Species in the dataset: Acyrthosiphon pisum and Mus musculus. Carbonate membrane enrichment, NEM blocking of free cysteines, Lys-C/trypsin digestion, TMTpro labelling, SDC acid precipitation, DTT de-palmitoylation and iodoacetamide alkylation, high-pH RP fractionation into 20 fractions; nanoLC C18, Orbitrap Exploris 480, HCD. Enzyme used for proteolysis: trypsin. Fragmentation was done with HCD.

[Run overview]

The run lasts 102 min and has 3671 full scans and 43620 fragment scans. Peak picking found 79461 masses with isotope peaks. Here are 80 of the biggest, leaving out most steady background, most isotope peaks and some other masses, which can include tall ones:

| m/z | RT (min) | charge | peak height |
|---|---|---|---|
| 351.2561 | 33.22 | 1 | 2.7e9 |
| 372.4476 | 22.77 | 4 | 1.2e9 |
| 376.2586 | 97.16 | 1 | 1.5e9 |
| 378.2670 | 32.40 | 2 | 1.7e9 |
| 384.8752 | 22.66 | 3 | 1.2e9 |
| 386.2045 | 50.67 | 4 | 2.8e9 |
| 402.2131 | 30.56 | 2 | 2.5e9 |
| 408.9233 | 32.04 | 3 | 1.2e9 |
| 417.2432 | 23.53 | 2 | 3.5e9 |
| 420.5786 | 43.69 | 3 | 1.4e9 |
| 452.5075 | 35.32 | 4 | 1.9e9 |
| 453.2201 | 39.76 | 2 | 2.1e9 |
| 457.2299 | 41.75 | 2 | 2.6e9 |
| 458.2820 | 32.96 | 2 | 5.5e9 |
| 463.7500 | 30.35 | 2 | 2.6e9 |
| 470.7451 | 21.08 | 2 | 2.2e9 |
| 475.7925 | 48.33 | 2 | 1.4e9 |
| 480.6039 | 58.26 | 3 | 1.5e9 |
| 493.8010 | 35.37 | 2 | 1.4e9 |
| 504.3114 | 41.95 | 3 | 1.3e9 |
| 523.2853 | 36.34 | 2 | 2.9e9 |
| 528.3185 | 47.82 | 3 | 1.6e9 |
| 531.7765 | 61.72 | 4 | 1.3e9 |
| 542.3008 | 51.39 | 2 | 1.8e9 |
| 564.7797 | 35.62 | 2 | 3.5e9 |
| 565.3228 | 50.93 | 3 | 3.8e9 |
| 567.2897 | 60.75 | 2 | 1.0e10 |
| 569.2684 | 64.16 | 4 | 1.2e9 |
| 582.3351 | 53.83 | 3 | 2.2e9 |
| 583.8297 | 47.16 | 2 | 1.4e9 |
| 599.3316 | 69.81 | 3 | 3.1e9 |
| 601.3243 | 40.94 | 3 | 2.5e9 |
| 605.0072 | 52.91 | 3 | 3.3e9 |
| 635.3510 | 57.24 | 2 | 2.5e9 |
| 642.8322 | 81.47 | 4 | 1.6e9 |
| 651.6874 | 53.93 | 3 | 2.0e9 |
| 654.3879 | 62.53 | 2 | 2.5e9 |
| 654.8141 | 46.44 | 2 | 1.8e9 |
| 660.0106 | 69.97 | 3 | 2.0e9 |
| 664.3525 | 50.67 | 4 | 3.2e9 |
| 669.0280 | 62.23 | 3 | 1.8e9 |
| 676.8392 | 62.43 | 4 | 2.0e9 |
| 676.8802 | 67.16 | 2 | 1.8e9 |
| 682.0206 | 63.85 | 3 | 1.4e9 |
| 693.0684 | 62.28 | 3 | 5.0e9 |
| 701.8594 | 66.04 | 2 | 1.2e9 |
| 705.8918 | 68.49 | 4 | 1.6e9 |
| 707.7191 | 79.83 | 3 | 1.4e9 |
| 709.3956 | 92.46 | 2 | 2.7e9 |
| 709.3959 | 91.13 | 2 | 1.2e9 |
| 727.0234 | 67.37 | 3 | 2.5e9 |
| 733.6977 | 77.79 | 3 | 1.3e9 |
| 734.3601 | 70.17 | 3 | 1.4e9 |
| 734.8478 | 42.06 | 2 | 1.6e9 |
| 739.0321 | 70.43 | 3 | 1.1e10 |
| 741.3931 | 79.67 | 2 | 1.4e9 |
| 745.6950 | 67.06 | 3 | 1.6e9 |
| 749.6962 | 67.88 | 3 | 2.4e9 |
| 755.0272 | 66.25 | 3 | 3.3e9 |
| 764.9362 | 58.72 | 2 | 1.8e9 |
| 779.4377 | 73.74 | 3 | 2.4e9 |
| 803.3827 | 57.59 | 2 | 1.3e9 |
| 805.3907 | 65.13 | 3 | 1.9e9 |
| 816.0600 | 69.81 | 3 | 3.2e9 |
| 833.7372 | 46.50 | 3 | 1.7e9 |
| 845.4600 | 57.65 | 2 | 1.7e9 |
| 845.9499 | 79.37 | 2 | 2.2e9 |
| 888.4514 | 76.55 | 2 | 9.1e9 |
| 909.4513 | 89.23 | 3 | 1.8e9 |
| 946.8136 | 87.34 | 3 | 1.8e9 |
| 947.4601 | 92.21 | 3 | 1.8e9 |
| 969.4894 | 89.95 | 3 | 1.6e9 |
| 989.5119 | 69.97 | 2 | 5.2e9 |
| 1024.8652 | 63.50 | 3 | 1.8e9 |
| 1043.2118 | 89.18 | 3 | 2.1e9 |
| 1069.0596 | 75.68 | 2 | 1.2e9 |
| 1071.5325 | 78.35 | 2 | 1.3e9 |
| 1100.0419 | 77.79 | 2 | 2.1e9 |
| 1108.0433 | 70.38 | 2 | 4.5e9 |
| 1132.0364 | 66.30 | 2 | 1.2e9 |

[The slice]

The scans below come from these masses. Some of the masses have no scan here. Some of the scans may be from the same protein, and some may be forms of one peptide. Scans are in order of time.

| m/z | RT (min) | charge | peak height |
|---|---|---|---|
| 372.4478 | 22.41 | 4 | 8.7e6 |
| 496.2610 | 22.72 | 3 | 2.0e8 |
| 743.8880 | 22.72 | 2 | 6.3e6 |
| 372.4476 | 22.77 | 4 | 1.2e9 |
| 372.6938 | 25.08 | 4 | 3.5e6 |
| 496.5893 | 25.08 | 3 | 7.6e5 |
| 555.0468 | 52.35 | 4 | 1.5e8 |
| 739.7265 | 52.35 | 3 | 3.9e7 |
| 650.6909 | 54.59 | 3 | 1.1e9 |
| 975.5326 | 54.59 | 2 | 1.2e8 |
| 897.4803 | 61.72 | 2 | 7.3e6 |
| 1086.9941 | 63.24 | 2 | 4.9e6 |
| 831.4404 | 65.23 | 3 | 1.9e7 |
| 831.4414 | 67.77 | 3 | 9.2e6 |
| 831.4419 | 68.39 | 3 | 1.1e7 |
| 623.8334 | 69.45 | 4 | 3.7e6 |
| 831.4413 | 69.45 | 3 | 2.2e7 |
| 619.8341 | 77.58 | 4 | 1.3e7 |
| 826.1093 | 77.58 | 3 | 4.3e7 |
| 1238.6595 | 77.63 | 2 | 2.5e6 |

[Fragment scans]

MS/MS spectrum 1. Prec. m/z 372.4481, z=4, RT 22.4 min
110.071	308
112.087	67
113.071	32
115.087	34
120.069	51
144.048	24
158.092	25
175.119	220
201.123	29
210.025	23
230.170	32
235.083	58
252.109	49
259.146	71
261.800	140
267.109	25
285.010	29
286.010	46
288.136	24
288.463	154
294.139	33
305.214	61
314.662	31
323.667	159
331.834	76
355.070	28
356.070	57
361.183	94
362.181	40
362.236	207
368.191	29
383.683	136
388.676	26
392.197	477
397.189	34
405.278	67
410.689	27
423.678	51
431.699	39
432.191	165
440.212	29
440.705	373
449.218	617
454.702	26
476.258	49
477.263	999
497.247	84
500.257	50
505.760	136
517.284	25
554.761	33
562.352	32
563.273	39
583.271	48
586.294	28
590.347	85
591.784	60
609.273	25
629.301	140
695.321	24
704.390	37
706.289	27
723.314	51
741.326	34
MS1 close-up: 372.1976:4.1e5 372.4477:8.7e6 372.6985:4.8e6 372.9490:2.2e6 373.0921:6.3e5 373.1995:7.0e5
Peak identities:
110.071 immonium H
112.087 immonium R-NH3
158.092 y1-NH3+
175.119 y1+
252.109 internal NH
259.146 y4++
261.800 y6+++
267.109 internal HE
305.214 whole tag
314.662 y5-H2O++
323.667 y5++
361.183 y3+
362.236 b1+
368.191 parent-NH3++++
383.683 y6-NH3++
392.197 y6++
440.212 y7-H2O++
440.705 y7-NH3++
449.218 y7++
477.263 b2+
497.247 y8-NH3++
500.257 y4-NH3+
505.760 y8++
517.284 y4+
554.761 y9-NH3++
562.352 a3+
563.273 y9++
590.347 b3+
629.301 y5-NH3+
704.390 b4+
Best candidate: [TMTpro]-GDINHERGER (99%)
From: Sodium/potassium-transporting ATPase subunit beta-1 (Atp1b1, P14094)

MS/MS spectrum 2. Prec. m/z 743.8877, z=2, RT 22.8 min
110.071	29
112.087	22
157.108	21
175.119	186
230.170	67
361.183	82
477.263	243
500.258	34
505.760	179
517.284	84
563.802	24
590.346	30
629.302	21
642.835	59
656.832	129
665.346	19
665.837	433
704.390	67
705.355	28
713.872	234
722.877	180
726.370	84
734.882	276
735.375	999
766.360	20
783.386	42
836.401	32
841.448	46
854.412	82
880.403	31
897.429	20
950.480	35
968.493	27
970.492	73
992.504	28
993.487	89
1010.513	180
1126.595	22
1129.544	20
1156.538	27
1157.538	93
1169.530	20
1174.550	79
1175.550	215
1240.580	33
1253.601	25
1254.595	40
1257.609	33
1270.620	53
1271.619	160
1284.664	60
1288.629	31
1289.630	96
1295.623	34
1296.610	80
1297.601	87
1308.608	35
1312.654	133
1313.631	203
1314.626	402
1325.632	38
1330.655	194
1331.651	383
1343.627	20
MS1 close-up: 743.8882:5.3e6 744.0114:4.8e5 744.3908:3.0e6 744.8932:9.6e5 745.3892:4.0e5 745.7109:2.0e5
The same neutral mass as scan 1, at another charge and at about the same time. Recurring here: that scan's b2+, b3+, b4+, y1+, y3+, y4+ and y8++.
Peak identities:
110.071 immonium H
112.087 immonium R-NH3
157.108 y1-H2O+
175.119 y1+
361.183 y3+
477.263 b2+
500.258 y4-NH3+
505.760 y8++
517.284 y4+
563.802 b7++
590.346 b3+
629.302 y5-NH3+
656.832 b9++
704.390 b4+
734.882 parent-H2O++
735.375 parent-NH3++
766.360 y6-NH3+
783.386 y6+
841.448 b5+
880.403 y7-NH3+
897.429 y7+
970.492 b6+
992.504 y8-H2O+
993.487 y8-NH3+
1010.513 y8+
1126.595 b7+
1284.664 a9+
1295.623 b9-NH3+
1312.654 b9+
Best candidate: [TMTpro]-GDINHERGER (99%)
From: Sodium/potassium-transporting ATPase subunit beta-1 (Atp1b1, P14094)

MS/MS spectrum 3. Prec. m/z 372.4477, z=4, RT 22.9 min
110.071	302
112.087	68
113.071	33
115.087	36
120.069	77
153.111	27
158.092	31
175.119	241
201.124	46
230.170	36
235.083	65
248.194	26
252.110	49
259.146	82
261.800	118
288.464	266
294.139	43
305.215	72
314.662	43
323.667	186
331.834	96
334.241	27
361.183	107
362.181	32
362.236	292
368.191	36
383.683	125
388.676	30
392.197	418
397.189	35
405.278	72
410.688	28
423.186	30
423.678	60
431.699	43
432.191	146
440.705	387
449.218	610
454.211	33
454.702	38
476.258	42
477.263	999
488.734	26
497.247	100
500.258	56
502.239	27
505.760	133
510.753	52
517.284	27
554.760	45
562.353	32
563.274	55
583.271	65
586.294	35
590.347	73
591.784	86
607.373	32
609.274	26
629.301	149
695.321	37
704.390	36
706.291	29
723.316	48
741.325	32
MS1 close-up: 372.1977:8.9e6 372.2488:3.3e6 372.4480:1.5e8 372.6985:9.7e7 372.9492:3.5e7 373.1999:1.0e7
Same neutral mass as scan 2, at another charge and at about the same time. Shared peaks include that scan's b2+, b3+, b4+, y1+, y3+, y4+ and y8++.
Peak identities:
110.071 immonium H
112.087 immonium R-NH3
158.092 y1-NH3+
175.119 y1+
252.110 internal NH
259.146 y4++
261.800 y6+++
305.215 whole tag
314.662 y5-H2O++
323.667 y5++
334.241 a1+
361.183 y3+
362.236 b1+
368.191 parent-NH3++++
383.683 y6-NH3++
392.197 y6++
440.705 y7-NH3++
449.218 y7++
477.263 b2+
497.247 y8-NH3++
500.258 y4-NH3+
505.760 y8++
517.284 y4+
554.760 y9-NH3++
562.353 a3+
563.274 y9++
590.347 b3+
629.301 y5-NH3+
704.390 b4+
Best candidate: [TMTpro]-GDINHERGER (99%)
From: Sodium/potassium-transporting ATPase subunit beta-1 (Atp1b1, P14094)

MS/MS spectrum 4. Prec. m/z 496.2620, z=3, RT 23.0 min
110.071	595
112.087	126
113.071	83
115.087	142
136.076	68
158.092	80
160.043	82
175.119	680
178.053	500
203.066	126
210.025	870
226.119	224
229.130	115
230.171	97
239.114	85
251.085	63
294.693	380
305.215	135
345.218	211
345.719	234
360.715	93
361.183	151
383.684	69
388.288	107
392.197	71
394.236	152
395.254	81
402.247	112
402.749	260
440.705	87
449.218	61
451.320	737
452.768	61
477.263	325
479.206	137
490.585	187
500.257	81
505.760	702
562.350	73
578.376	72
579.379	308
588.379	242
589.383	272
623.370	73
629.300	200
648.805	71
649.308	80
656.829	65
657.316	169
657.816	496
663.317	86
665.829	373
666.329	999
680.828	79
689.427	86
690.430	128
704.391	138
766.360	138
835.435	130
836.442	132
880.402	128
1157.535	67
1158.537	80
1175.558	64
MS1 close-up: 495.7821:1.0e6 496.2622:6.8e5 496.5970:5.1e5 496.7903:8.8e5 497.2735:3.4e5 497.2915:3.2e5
The same neutral mass as scan 1, at another charge. Recurring here: that scan's b2+, b4+, y1+, y3+, y6++, y7++ and y8++.
Peak identities:
110.071 immonium H
112.087 immonium R-NH3
158.092 y1-NH3+
175.119 y1+
305.215 whole tag
361.183 y3+
383.684 y6-NH3++
392.197 y6++
440.705 y7-NH3++
449.218 y7++
477.263 b2+
490.585 parent-NH3+++
500.257 y4-NH3+
505.760 y8++
562.350 a3+
629.300 y5-NH3+
656.829 b9++
704.391 b4+
766.360 y6-NH3+
880.402 y7-NH3+
Best candidate: [TMTpro]-GDINHERGER (99%)
From: Sodium/potassium-transporting ATPase subunit beta-1 (Atp1b1, P14094)

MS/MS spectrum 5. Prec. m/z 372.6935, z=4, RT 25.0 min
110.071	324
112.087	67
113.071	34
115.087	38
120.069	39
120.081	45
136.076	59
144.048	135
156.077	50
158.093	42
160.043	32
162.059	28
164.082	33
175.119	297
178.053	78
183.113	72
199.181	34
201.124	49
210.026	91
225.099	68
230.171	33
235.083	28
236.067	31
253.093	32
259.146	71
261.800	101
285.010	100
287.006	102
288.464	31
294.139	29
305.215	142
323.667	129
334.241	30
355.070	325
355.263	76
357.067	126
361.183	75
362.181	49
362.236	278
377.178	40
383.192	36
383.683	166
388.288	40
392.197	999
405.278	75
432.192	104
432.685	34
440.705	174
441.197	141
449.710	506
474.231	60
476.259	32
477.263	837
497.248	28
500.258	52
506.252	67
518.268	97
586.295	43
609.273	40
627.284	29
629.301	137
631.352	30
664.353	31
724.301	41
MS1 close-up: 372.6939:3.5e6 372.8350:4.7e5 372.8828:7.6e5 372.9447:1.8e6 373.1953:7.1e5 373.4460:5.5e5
Relative to scan 4, the neutral mass is about 0.98 Da heavier. Shared peaks include that scan's b2+, y1+, y3+ and y6++. Moved by the same mass, divided by the ion's charge: that scan's y7++ to 449.710, y8++ to 506.252.
Peak identities:
110.071 immonium H
112.087 immonium R-NH3
158.093 y1-NH3+
175.119 y1+
225.099 internal N[Deamidated]H-CO
253.093 internal N[Deamidated]H
259.146 y4++
261.800 y6+++
305.215 whole tag
323.667 y5++
334.241 a1+
361.183 y3+
362.236 b1+
383.192 y6-H2O++
383.683 y6-NH3++
392.197 y6++
440.705 y7-H2O++
441.197 y7-NH3++
449.710 y7++
477.263 b2+
497.248 y8-H2O++
500.258 y4-NH3+
506.252 y8++
629.301 y5-NH3+
Best candidate: [TMTpro]-GDIN[Deamidated]HERGER (99%)
From: Sodium/potassium-transporting ATPase subunit beta-1 (Atp1b1, P14094)

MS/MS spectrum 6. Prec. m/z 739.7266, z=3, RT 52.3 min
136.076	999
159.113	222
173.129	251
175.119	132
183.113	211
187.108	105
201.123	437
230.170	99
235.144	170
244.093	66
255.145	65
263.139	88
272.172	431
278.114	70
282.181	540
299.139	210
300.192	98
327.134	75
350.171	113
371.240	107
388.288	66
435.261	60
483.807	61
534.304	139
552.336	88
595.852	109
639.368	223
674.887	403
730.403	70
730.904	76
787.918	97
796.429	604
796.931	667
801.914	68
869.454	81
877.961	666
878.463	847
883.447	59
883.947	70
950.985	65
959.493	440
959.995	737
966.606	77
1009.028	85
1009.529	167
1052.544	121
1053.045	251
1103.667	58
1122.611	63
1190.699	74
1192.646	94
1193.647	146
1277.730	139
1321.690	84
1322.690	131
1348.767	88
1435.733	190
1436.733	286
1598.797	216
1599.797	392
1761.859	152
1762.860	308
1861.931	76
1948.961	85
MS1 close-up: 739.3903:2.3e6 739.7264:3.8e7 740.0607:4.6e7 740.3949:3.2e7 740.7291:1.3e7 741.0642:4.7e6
Peak identities:
136.076 immonium Y
159.113 internal SV-CO
173.129 a2+
175.119 y1+
183.113 b2-H2O+
187.108 internal SV
201.123 b2+
235.144 internal VY-CO
244.093 internal NE
255.145 y2-NH3+
263.139 internal VY
272.172 y2+
278.114 internal YN
282.181 b3-H2O+
299.139 internal YY-CO
300.192 b3+
327.134 internal YY
350.171 internal SVY
371.240 y3+
483.807 y5++
534.304 y4+
552.336 y6++
595.852 y7++
639.368 y8++
674.887 y9++
730.403 y10-H2O++
730.904 y10-H2O++ 13C
787.918 y11-NH3++
796.429 y11++
796.931 y11++ 13C
869.454 y12-NH3++
877.961 y12++
878.463 y12++ 13C
950.985 y13-NH3++
959.493 y13++
959.995 y13++ 13C
966.606 y5+
1009.028 y14++
1009.529 y14++ 13C
1052.544 y15++
1053.045 y15++ 13C
1103.667 y6+
1190.699 y7+
1277.730 y8+
1348.767 y9+
Best candidate: ISVYYNEASSHK[TMTpro]YVPR (99%)
From: Tubulin beta-3 chain (Tubb3, Q9ERD7)

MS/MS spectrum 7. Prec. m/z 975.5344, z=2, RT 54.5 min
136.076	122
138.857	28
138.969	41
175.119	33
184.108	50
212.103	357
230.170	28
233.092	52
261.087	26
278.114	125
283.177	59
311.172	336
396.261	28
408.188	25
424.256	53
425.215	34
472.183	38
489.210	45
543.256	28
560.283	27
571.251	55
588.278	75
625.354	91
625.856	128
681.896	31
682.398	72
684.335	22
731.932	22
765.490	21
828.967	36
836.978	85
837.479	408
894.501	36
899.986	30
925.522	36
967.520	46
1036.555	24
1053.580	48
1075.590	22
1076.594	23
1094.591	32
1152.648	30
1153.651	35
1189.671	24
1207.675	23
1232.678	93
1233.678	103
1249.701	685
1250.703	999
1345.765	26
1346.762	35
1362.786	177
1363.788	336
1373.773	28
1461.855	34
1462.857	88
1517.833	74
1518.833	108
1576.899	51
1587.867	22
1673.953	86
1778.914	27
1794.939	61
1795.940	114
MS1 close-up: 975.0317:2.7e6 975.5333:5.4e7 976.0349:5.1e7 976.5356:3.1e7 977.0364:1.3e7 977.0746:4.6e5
Peak identities:
136.076 immonium Y
175.119 y1+
261.087 b2-NH3+
278.114 b2+
311.172 internal PNV
424.256 internal PNVL
425.215 internal NPNV
472.183 b4-NH3+
489.210 b4+
560.283 a5+
571.251 b5-NH3+
588.278 b5+
625.354 y8++
625.856 y8++ 13C
681.896 y9++
684.335 b6-NH3+
765.490 y4+
836.978 y12++
925.522 y5+
1036.555 y6-NH3+
1053.580 y6+
1152.648 y7+
1153.651 y7+ 13C
1232.678 y8-NH3+
1233.678 y8-NH3+ 13C
1249.701 y8+
1250.703 y8+ 13C
1345.765 y9-NH3+
1346.762 y9-NH3+ 13C
1362.786 y9+
1461.855 y10+
Best candidate: YNPNVLPVQC[Carbamidomethyl]TGK[TMTpro]R (99%)
From: Sodium/potassium-transporting ATPase subunit beta-1 (Atp1b1, P14094)

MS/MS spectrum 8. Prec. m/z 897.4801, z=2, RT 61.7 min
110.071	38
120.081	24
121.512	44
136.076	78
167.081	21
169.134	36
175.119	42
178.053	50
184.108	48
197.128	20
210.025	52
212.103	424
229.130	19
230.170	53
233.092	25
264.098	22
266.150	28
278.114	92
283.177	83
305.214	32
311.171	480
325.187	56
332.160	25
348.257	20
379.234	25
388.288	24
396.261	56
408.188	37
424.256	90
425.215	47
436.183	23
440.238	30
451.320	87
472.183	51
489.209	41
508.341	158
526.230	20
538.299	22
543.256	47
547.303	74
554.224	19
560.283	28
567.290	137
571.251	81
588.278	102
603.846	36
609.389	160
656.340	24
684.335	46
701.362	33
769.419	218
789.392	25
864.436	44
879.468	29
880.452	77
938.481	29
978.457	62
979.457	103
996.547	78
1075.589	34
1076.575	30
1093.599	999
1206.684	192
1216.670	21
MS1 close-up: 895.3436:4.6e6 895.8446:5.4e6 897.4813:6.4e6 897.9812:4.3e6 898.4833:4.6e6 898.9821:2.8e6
Compared with scan 7, the neutral mass is about 156.11 Da lighter. Shared peaks include that scan's b2+, b4+ and b5+. Moved by the same mass, divided by the ion's charge: scan 7's y4+ to 609.389 (y3+ here), y5+ to 769.419 (y4+ here), y7+ to 996.547 (y6+ here), y8+ to 1093.599 (y7+ here), y8++ to 547.303 (y7++ here).
Peak identities:
136.076 immonium Y
169.134 internal PV-CO
184.108 internal NP-CO
197.128 internal PV
212.103 internal NP
278.114 b2+
305.214 whole tag
311.171 internal PNV
325.187 internal PVQ
424.256 internal PNVL
425.215 internal NPNV
451.320 y1+
472.183 b4-NH3+
489.209 b4+
508.341 y2+
538.299 y7-H2O++
547.303 y7++
560.283 a5+
571.251 b5-NH3+
588.278 b5+
603.846 y8++
609.389 y3+
684.335 b6-NH3+
701.362 b6+
769.419 y4+
879.468 b8-H2O+
880.452 b8-NH3+
996.547 y6+
1075.589 y7-H2O+
1076.575 y7-NH3+
1093.599 y7+
1206.684 y8+
Best candidate: YNPNVLPVQC[Carbamidomethyl]TGK[TMTpro] (99%)
From: Sodium/potassium-transporting ATPase subunit beta-1 (Atp1b1, P14094)

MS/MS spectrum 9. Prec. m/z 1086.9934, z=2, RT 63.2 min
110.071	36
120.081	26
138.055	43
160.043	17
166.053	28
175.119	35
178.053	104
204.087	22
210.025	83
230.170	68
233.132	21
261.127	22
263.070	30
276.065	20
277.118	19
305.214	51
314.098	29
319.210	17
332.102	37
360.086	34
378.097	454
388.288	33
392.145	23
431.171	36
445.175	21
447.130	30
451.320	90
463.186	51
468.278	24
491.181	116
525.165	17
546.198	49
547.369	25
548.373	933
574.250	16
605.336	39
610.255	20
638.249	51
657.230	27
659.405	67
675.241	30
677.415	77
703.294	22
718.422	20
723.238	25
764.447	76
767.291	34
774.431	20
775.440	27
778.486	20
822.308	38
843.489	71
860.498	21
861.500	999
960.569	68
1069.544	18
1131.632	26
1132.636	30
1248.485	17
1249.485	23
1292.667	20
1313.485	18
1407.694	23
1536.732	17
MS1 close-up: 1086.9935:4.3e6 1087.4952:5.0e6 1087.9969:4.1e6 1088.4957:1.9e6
Peak identities:
120.081 immonium F
233.132 internal M[Oxidation]I-CO
261.127 internal M[Oxidation]I
263.070 internal DM[Oxidation]
276.065 internal DC[Carbamidomethyl]
277.118 internal FE
305.214 whole tag
314.098 b3-CH4SO+
332.102 internal C[Carbamidomethyl]GN
360.086 b3-H2O+
378.097 b3+
392.145 internal FED
431.171 internal C[Carbamidomethyl]GNV
447.130 internal DC[Carbamidomethyl]GN
451.320 y1+
463.186 a4+
491.181 b4+
548.373 y2+
574.250 b5-CH4SO+
610.255 a5+
638.249 b5+
659.405 y3-H2O+
677.415 y3+
703.294 b6-CH4SO+
764.447 y4+
767.291 b6+
843.489 y5-H2O+
861.500 y5+
960.569 y6+
1131.632 y8+
1132.636 y8+ 13C
1248.485 b11-CH4SO+
1249.485 b11-CH4SO+ 13C
Best candidate: DDM[Oxidation]IFEDC[Carbamidomethyl]GNVPSEPK[TMTpro] (99%)
From: Sodium/potassium-transporting ATPase subunit beta-1 (Atp1b1, P14094)

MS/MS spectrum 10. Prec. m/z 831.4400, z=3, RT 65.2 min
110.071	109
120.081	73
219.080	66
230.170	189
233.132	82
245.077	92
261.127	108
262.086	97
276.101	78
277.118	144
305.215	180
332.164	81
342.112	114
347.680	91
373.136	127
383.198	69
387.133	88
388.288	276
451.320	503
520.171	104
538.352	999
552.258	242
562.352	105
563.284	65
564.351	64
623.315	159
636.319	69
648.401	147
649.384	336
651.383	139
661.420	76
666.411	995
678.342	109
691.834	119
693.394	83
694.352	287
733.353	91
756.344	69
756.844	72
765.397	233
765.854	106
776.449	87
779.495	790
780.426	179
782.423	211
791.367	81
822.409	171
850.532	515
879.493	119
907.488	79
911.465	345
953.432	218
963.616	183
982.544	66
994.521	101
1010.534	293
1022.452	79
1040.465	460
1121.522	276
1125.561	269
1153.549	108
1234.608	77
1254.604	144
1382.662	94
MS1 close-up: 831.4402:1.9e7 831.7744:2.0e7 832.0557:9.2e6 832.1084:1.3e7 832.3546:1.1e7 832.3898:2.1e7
Peak identities:
219.080 b2+
233.132 internal M[Oxidation]L-CO
245.077 internal DE
261.127 internal M[Oxidation]L
276.101 internal QM[Oxidation]
305.215 whole tag
332.164 internal M[Oxidation]LA
373.136 internal DEQ
383.198 b4-NH3++
451.320 y1+
520.171 internal DEQM[Oxidation]
538.352 y2+
562.352 internal K[TMTpro]E
563.284 b7++
564.351 internal MK[TMTpro]
648.401 y3-H2O+
649.384 y3-NH3+
651.383 internal SMK[TMTpro]
661.420 internal K[TMTpro]EV
666.411 y3+
691.834 b9++
693.394 internal MK[TMTpro]E
756.344 b10-H2O++
756.844 b10-NH3++
765.397 b4-NH3+
776.449 internal K[TMTpro]EVD
779.495 y4+
780.426 internal SMK[TMTpro]E
782.423 b4+
850.532 y5+
911.465 b5+
963.616 y6+
982.544 a6+
1010.534 b6+
1125.561 b7+
1254.604 b8+
1382.662 b9+
Best candidate: MSMK[TMTpro]EVDEQM[Oxidation]LAIQSK[TMTpro] (98%)
From: Tubulin beta-3 chain (Tubb3, Q9ERD7)

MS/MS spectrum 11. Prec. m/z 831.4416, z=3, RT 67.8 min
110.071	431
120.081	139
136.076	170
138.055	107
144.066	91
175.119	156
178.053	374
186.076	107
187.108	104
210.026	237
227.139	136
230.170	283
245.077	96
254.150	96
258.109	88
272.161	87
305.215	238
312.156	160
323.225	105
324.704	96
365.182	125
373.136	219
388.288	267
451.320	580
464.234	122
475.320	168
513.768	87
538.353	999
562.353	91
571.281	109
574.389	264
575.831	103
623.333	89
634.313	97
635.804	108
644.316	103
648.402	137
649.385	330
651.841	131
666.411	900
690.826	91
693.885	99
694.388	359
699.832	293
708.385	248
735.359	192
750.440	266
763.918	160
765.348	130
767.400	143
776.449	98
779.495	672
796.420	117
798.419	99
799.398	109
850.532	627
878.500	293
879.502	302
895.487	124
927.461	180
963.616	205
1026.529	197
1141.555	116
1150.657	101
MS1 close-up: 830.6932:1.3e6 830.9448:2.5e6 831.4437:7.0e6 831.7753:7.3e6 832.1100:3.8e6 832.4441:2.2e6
The same precursor as scan 10, but 3 min later. A modification may sit on another residue here, which would move the fragments between the two sites. Shared peaks include scan 10's y1+, y2+, y3+, y4+, y5+ and y6+.
Peak identities:
245.077 internal DE
258.109 internal EQ
305.215 whole tag
324.704 y3-H2O++
373.136 internal DEQ
451.320 y1+
464.234 b5++
513.768 b6++
538.353 y2+
562.353 internal K[TMTpro]E
571.281 b7++
635.804 b8++
648.402 y3-H2O+
649.385 y3-NH3+
666.411 y3+
690.826 b9-H2O++
699.832 b9++
765.348 b10++
776.449 internal K[TMTpro]EVD
779.495 y4+
798.419 b4+
850.532 y5+
927.461 b5+
963.616 y6+
1026.529 b6+
1141.555 b7+
Best candidate: M[Oxidation]SMK[TMTpro]EVDEQMLAIQSK[TMTpro] (65%) / MSM[Oxidation]K[TMTpro]EVDEQMLAIQSK[TMTpro] (35%)
The doubt is over which residue is modified.
From: Tubulin beta-3 chain (Tubb3, Q9ERD7)

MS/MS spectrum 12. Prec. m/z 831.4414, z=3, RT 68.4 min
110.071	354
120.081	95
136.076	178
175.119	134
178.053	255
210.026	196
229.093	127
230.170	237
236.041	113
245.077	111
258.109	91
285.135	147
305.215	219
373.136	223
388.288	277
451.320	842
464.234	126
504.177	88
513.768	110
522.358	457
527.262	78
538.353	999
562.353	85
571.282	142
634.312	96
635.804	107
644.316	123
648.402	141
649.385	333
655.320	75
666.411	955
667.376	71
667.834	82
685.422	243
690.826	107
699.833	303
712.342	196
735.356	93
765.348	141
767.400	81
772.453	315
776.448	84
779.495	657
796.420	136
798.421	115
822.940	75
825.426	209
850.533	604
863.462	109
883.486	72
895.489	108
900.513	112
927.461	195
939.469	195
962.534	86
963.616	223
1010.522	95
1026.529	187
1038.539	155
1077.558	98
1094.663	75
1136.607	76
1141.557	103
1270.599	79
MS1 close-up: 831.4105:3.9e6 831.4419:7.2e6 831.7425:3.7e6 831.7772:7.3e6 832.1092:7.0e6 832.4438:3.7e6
Same precursor as scan 10, but 3 min later. A modification may sit on another residue here, which would move the fragments between the two sites. Recurring here: scan 10's y1+, y2+, y3+, y4+, y5+ and y6+.
Peak identities:
245.077 internal DE
258.109 internal EQ
305.215 whole tag
373.136 internal DEQ
451.320 y1+
464.234 b5++
504.177 internal DEQM
513.768 b6++
538.353 y2+
562.353 internal K[TMTpro]E
571.282 b7++
635.804 b8++
648.402 y3-H2O+
649.385 y3-NH3+
666.411 y3+
667.376 y9-H2O++
690.826 b9-H2O++
699.833 b9++
765.348 b10++
776.448 internal K[TMTpro]EVD
779.495 y4+
798.421 b4+
850.533 y5+
863.462 b5-CH4SO+
927.461 b5+
962.534 b6-CH4SO+
963.616 y6+
1026.529 b6+
1077.558 b7-CH4SO+
1094.663 y7+
1141.557 b7+
1270.599 b8+
Best candidate: M[Oxidation]SMK[TMTpro]EVDEQMLAIQSK[TMTpro] (65%) / MSM[Oxidation]K[TMTpro]EVDEQMLAIQSK[TMTpro] (30%)
The doubt is over which residue is modified.
From: Tubulin beta-3 chain (Tubb3, Q9ERD7)

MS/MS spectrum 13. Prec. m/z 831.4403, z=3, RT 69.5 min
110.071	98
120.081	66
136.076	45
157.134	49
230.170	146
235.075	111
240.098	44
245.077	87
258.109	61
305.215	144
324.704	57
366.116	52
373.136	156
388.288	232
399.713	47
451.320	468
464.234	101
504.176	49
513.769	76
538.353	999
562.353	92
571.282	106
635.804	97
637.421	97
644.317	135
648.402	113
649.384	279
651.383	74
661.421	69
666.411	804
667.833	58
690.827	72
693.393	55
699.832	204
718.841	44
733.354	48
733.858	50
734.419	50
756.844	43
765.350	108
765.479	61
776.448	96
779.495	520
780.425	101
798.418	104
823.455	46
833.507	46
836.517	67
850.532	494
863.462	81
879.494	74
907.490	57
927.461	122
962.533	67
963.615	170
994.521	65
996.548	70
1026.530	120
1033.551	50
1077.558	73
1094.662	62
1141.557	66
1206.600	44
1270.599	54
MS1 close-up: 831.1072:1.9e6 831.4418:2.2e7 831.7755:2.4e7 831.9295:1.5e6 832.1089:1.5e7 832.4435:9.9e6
The same precursor as scan 10, but 4 min later. A modification may sit on another residue here, which would move the fragments between the two sites. The peaks in common include scan 10's y1+, y2+, y3+, y4+, y5+ and y6+.
Peak identities:
235.075 b2+
240.098 internal EQ-H2O
245.077 internal DE
258.109 internal EQ
305.215 whole tag
324.704 y3-H2O++
366.116 b3+
373.136 internal DEQ
399.713 b4++
451.320 y1+
464.234 b5++
504.176 internal DEQM
513.769 b6++
538.353 y2+
562.353 internal K[TMTpro]E
571.282 b7++
635.804 b8++
648.402 y3-H2O+
649.384 y3-NH3+
651.383 internal SMK[TMTpro]
661.421 internal K[TMTpro]EV
666.411 y3+
690.827 b9-H2O++
693.393 internal MK[TMTpro]E
699.832 b9++
734.419 b4-CH4SO+
756.844 b10-NH3++
765.350 b10++
776.448 internal K[TMTpro]EVD
779.495 y4+
780.425 internal SMK[TMTpro]E
798.418 b4+
833.507 y5-NH3+
850.532 y5+
863.462 b5-CH4SO+
927.461 b5+
962.533 b6-CH4SO+
963.615 y6+
1026.530 b6+
1077.558 b7-CH4SO+
1094.662 y7+
1141.557 b7+
1206.600 b8-CH4SO+
1270.599 b8+
Best candidate: M[Oxidation]SMK[TMTpro]EVDEQMLAIQSK[TMTpro] (95%)
From: Tubulin beta-3 chain (Tubb3, Q9ERD7)

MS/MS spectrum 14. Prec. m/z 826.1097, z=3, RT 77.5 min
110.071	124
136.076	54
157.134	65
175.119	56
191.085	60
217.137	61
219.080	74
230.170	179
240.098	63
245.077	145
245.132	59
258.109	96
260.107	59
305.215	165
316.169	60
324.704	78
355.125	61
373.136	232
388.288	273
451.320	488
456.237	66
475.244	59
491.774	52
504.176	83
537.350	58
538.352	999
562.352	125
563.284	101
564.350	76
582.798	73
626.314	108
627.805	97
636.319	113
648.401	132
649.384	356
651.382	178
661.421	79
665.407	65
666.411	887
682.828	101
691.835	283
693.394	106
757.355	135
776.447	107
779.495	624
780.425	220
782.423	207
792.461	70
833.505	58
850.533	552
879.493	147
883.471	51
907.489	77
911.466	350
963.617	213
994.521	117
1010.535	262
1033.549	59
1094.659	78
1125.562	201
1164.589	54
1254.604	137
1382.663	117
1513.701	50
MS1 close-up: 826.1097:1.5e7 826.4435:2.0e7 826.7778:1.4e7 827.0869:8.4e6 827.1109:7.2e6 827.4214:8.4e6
Against scan 10, this peptide measures about 15.99 Da lighter. Recurring here: scan 10's b9+, b9++, y1+, y2+, y3+, y4+, y5+ and y6+.
Peak identities:
191.085 a2+
217.137 internal ML-CO
219.080 b2+
240.098 internal EQ-H2O
245.077 internal DE
245.132 internal ML
258.109 internal EQ
260.107 internal QM
305.215 whole tag
316.169 internal MLA
324.704 y3-H2O++
355.125 internal DEQ-H2O
373.136 internal DEQ
451.320 y1+
456.237 b5++
504.176 internal DEQM
538.352 y2+
562.352 internal K[TMTpro]E
563.284 b7++
564.350 internal MK[TMTpro]
627.805 b8++
648.401 y3-H2O+
649.384 y3-NH3+
651.382 internal SMK[TMTpro]
661.421 internal K[TMTpro]EV
666.411 y3+
682.828 b9-H2O++
691.835 b9++
693.394 internal MK[TMTpro]E
757.355 b10++
776.447 internal K[TMTpro]EVD
779.495 y4+
780.425 internal SMK[TMTpro]E
782.423 b4+
792.461 internal MK[TMTpro]EV
833.505 y5-NH3+
850.533 y5+
883.471 a5+
911.466 b5+
963.617 y6+
1010.535 b6+
1094.659 y7+
1125.562 b7+
1254.604 b8+
1382.663 b9+
1513.701 b10+
Best candidate: MSMK[TMTpro]EVDEQMLAIQSK[TMTpro] (99%)
From: Tubulin beta-3 chain (Tubb3, Q9ERD7)

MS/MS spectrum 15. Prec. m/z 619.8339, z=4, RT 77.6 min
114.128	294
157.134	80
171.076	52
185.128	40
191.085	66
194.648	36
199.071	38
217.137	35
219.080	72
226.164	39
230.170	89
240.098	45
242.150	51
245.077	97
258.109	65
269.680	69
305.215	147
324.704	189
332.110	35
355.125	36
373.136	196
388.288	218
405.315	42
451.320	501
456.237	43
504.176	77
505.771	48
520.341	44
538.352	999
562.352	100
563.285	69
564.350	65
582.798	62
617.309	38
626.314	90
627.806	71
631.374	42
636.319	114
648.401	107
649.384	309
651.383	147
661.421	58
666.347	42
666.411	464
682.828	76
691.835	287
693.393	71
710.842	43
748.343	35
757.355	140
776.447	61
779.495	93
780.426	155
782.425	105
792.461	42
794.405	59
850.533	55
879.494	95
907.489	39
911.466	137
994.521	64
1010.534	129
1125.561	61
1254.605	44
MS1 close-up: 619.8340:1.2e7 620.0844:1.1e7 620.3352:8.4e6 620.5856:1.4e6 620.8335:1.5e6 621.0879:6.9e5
Same neutral mass as scan 14, at another charge and at about the same time. Recurring here: scan 14's b8++, b9++, b10++, y1+, y2+, y3+, y4+ and y5+.
Peak identities:
157.134 internal LA-CO
185.128 internal LA
191.085 a2+
219.080 b2+
226.164 y1++
240.098 internal EQ-H2O
242.150 internal IQ
245.077 internal DE
258.109 internal EQ
269.680 y2++
305.215 whole tag
324.704 y3-H2O++
332.110 b3-H2O+
355.125 internal DEQ-H2O
373.136 internal DEQ
451.320 y1+
456.237 b5++
504.176 internal DEQM
505.771 b6++
520.341 y2-H2O+
538.352 y2+
562.352 internal K[TMTpro]E
563.285 b7++
564.350 internal MK[TMTpro]
627.806 b8++
648.401 y3-H2O+
649.384 y3-NH3+
651.383 internal SMK[TMTpro]
661.421 internal K[TMTpro]EV
666.411 y3+
682.828 b9-H2O++
691.835 b9++
693.393 internal MK[TMTpro]E
748.343 b10-H2O++
757.355 b10++
776.447 internal K[TMTpro]EVD
779.495 y4+
780.426 internal SMK[TMTpro]E
782.425 b4+
792.461 internal MK[TMTpro]EV
850.533 y5+
911.466 b5+
1010.534 b6+
1125.561 b7+
1254.605 b8+
Best candidate: MSMK[TMTpro]EVDEQMLAIQSK[TMTpro] (99%)
From: Tubulin beta-3 chain (Tubb3, Q9ERD7)

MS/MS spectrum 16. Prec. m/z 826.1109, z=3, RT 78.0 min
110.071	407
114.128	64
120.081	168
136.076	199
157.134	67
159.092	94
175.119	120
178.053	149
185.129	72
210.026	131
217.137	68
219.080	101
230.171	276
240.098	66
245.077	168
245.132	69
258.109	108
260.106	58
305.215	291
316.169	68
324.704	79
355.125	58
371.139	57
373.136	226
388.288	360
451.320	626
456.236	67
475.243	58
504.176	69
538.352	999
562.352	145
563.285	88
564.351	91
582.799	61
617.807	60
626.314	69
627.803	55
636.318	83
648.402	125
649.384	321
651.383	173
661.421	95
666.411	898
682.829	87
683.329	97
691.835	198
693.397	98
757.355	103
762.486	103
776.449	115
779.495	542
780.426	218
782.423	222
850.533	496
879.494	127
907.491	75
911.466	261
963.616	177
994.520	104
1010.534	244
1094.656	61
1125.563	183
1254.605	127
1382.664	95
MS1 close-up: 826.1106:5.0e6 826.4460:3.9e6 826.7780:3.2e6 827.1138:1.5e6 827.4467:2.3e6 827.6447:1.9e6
Same precursor as scan 14. Recurring here: scan 14's b10++, y1+, y2+, y3+, y4+, y5+, y6+ and y7+.
Peak identities:
157.134 internal LA-CO
185.129 internal LA
217.137 internal ML-CO
219.080 b2+
240.098 internal EQ-H2O
245.077 internal DE
245.132 internal ML
258.109 internal EQ
260.106 internal QM
305.215 whole tag
316.169 internal MLA
324.704 y3-H2O++
355.125 internal DEQ-H2O
373.136 internal DEQ
451.320 y1+
456.236 b5++
504.176 internal DEQM
538.352 y2+
562.352 internal K[TMTpro]E
563.285 b7++
564.351 internal MK[TMTpro]
627.803 b8++
648.402 y3-H2O+
649.384 y3-NH3+
651.383 internal SMK[TMTpro]
661.421 internal K[TMTpro]EV
666.411 y3+
682.829 b9-H2O++
683.329 b9-H2O++ 13C
691.835 b9++
693.397 internal MK[TMTpro]E
757.355 b10++
776.449 internal K[TMTpro]EVD
779.495 y4+
780.426 internal SMK[TMTpro]E
782.423 b4+
850.533 y5+
911.466 b5+
963.616 y6+
1010.534 b6+
1094.656 y7+
1125.563 b7+
1254.605 b8+
1382.664 b9+
Best candidate: MSMK[TMTpro]EVDEQMLAIQSK[TMTpro] (99%)
From: Tubulin beta-3 chain (Tubb3, Q9ERD7)

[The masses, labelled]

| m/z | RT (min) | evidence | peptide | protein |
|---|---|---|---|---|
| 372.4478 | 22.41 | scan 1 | [TMTpro]-GDINHERGER | Atp1b1 |
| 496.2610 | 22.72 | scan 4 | [TMTpro]-GDINHERGER | Atp1b1 |
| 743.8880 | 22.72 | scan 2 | [TMTpro]-GDINHERGER | Atp1b1 |
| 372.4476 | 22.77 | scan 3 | [TMTpro]-GDINHERGER | Atp1b1 |
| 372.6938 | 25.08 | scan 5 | [TMTpro]-GDIN[Deamidated]HERGER | Atp1b1 |
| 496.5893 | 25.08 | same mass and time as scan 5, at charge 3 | [TMTpro]-GDIN[Deamidated]HERGER | Atp1b1 |
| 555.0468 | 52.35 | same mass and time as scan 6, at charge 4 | ISVYYNEASSHK[TMTpro]YVPR | Tubb3 |
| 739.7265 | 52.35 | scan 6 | ISVYYNEASSHK[TMTpro]YVPR | Tubb3 |
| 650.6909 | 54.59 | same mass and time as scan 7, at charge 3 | YNPNVLPVQC[Carbamidomethyl]TGK[TMTpro]R | Atp1b1 |
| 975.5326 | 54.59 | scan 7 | YNPNVLPVQC[Carbamidomethyl]TGK[TMTpro]R | Atp1b1 |
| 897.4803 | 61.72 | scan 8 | YNPNVLPVQC[Carbamidomethyl]TGK[TMTpro] | Atp1b1 |
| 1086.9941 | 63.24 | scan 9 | DDM[Oxidation]IFEDC[Carbamidomethyl]GNVPSEPK[TMTpro] | Atp1b1 |
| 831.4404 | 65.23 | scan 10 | MSMK[TMTpro]EVDEQM[Oxidation]LAIQSK[TMTpro] | Tubb3 |
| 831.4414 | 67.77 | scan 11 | M[Oxidation]SMK[TMTpro]EVDEQMLAIQSK[TMTpro] (site uncertain) | Tubb3 |
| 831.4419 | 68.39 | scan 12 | M[Oxidation]SMK[TMTpro]EVDEQMLAIQSK[TMTpro] (site uncertain) | Tubb3 |
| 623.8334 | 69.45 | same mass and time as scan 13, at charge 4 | M[Oxidation]SMK[TMTpro]EVDEQMLAIQSK[TMTpro] | Tubb3 |
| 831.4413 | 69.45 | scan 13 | M[Oxidation]SMK[TMTpro]EVDEQMLAIQSK[TMTpro] | Tubb3 |
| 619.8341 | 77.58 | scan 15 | MSMK[TMTpro]EVDEQMLAIQSK[TMTpro] | Tubb3 |
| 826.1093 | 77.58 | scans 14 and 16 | MSMK[TMTpro]EVDEQMLAIQSK[TMTpro] | Tubb3 |
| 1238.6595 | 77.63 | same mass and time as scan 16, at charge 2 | MSMK[TMTpro]EVDEQMLAIQSK[TMTpro] | Tubb3 |

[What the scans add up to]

- Scans 1, 2, 3, 4, 5, 7, 8 and 9: 4 peptides of Sodium/potassium-transporting ATPase subunit beta-1 (Atp1b1, P14094). These scans cover residues 119-134, 137-146 and 205-218 of its 304 residues.
- Scans 6, 10, 11, 12, 13, 14, 15 and 16: 2 peptides of Tubulin beta-3 chain (Tubb3, Q9ERD7). These scans cover residues 47-62 and 321-336 of its 450 residues.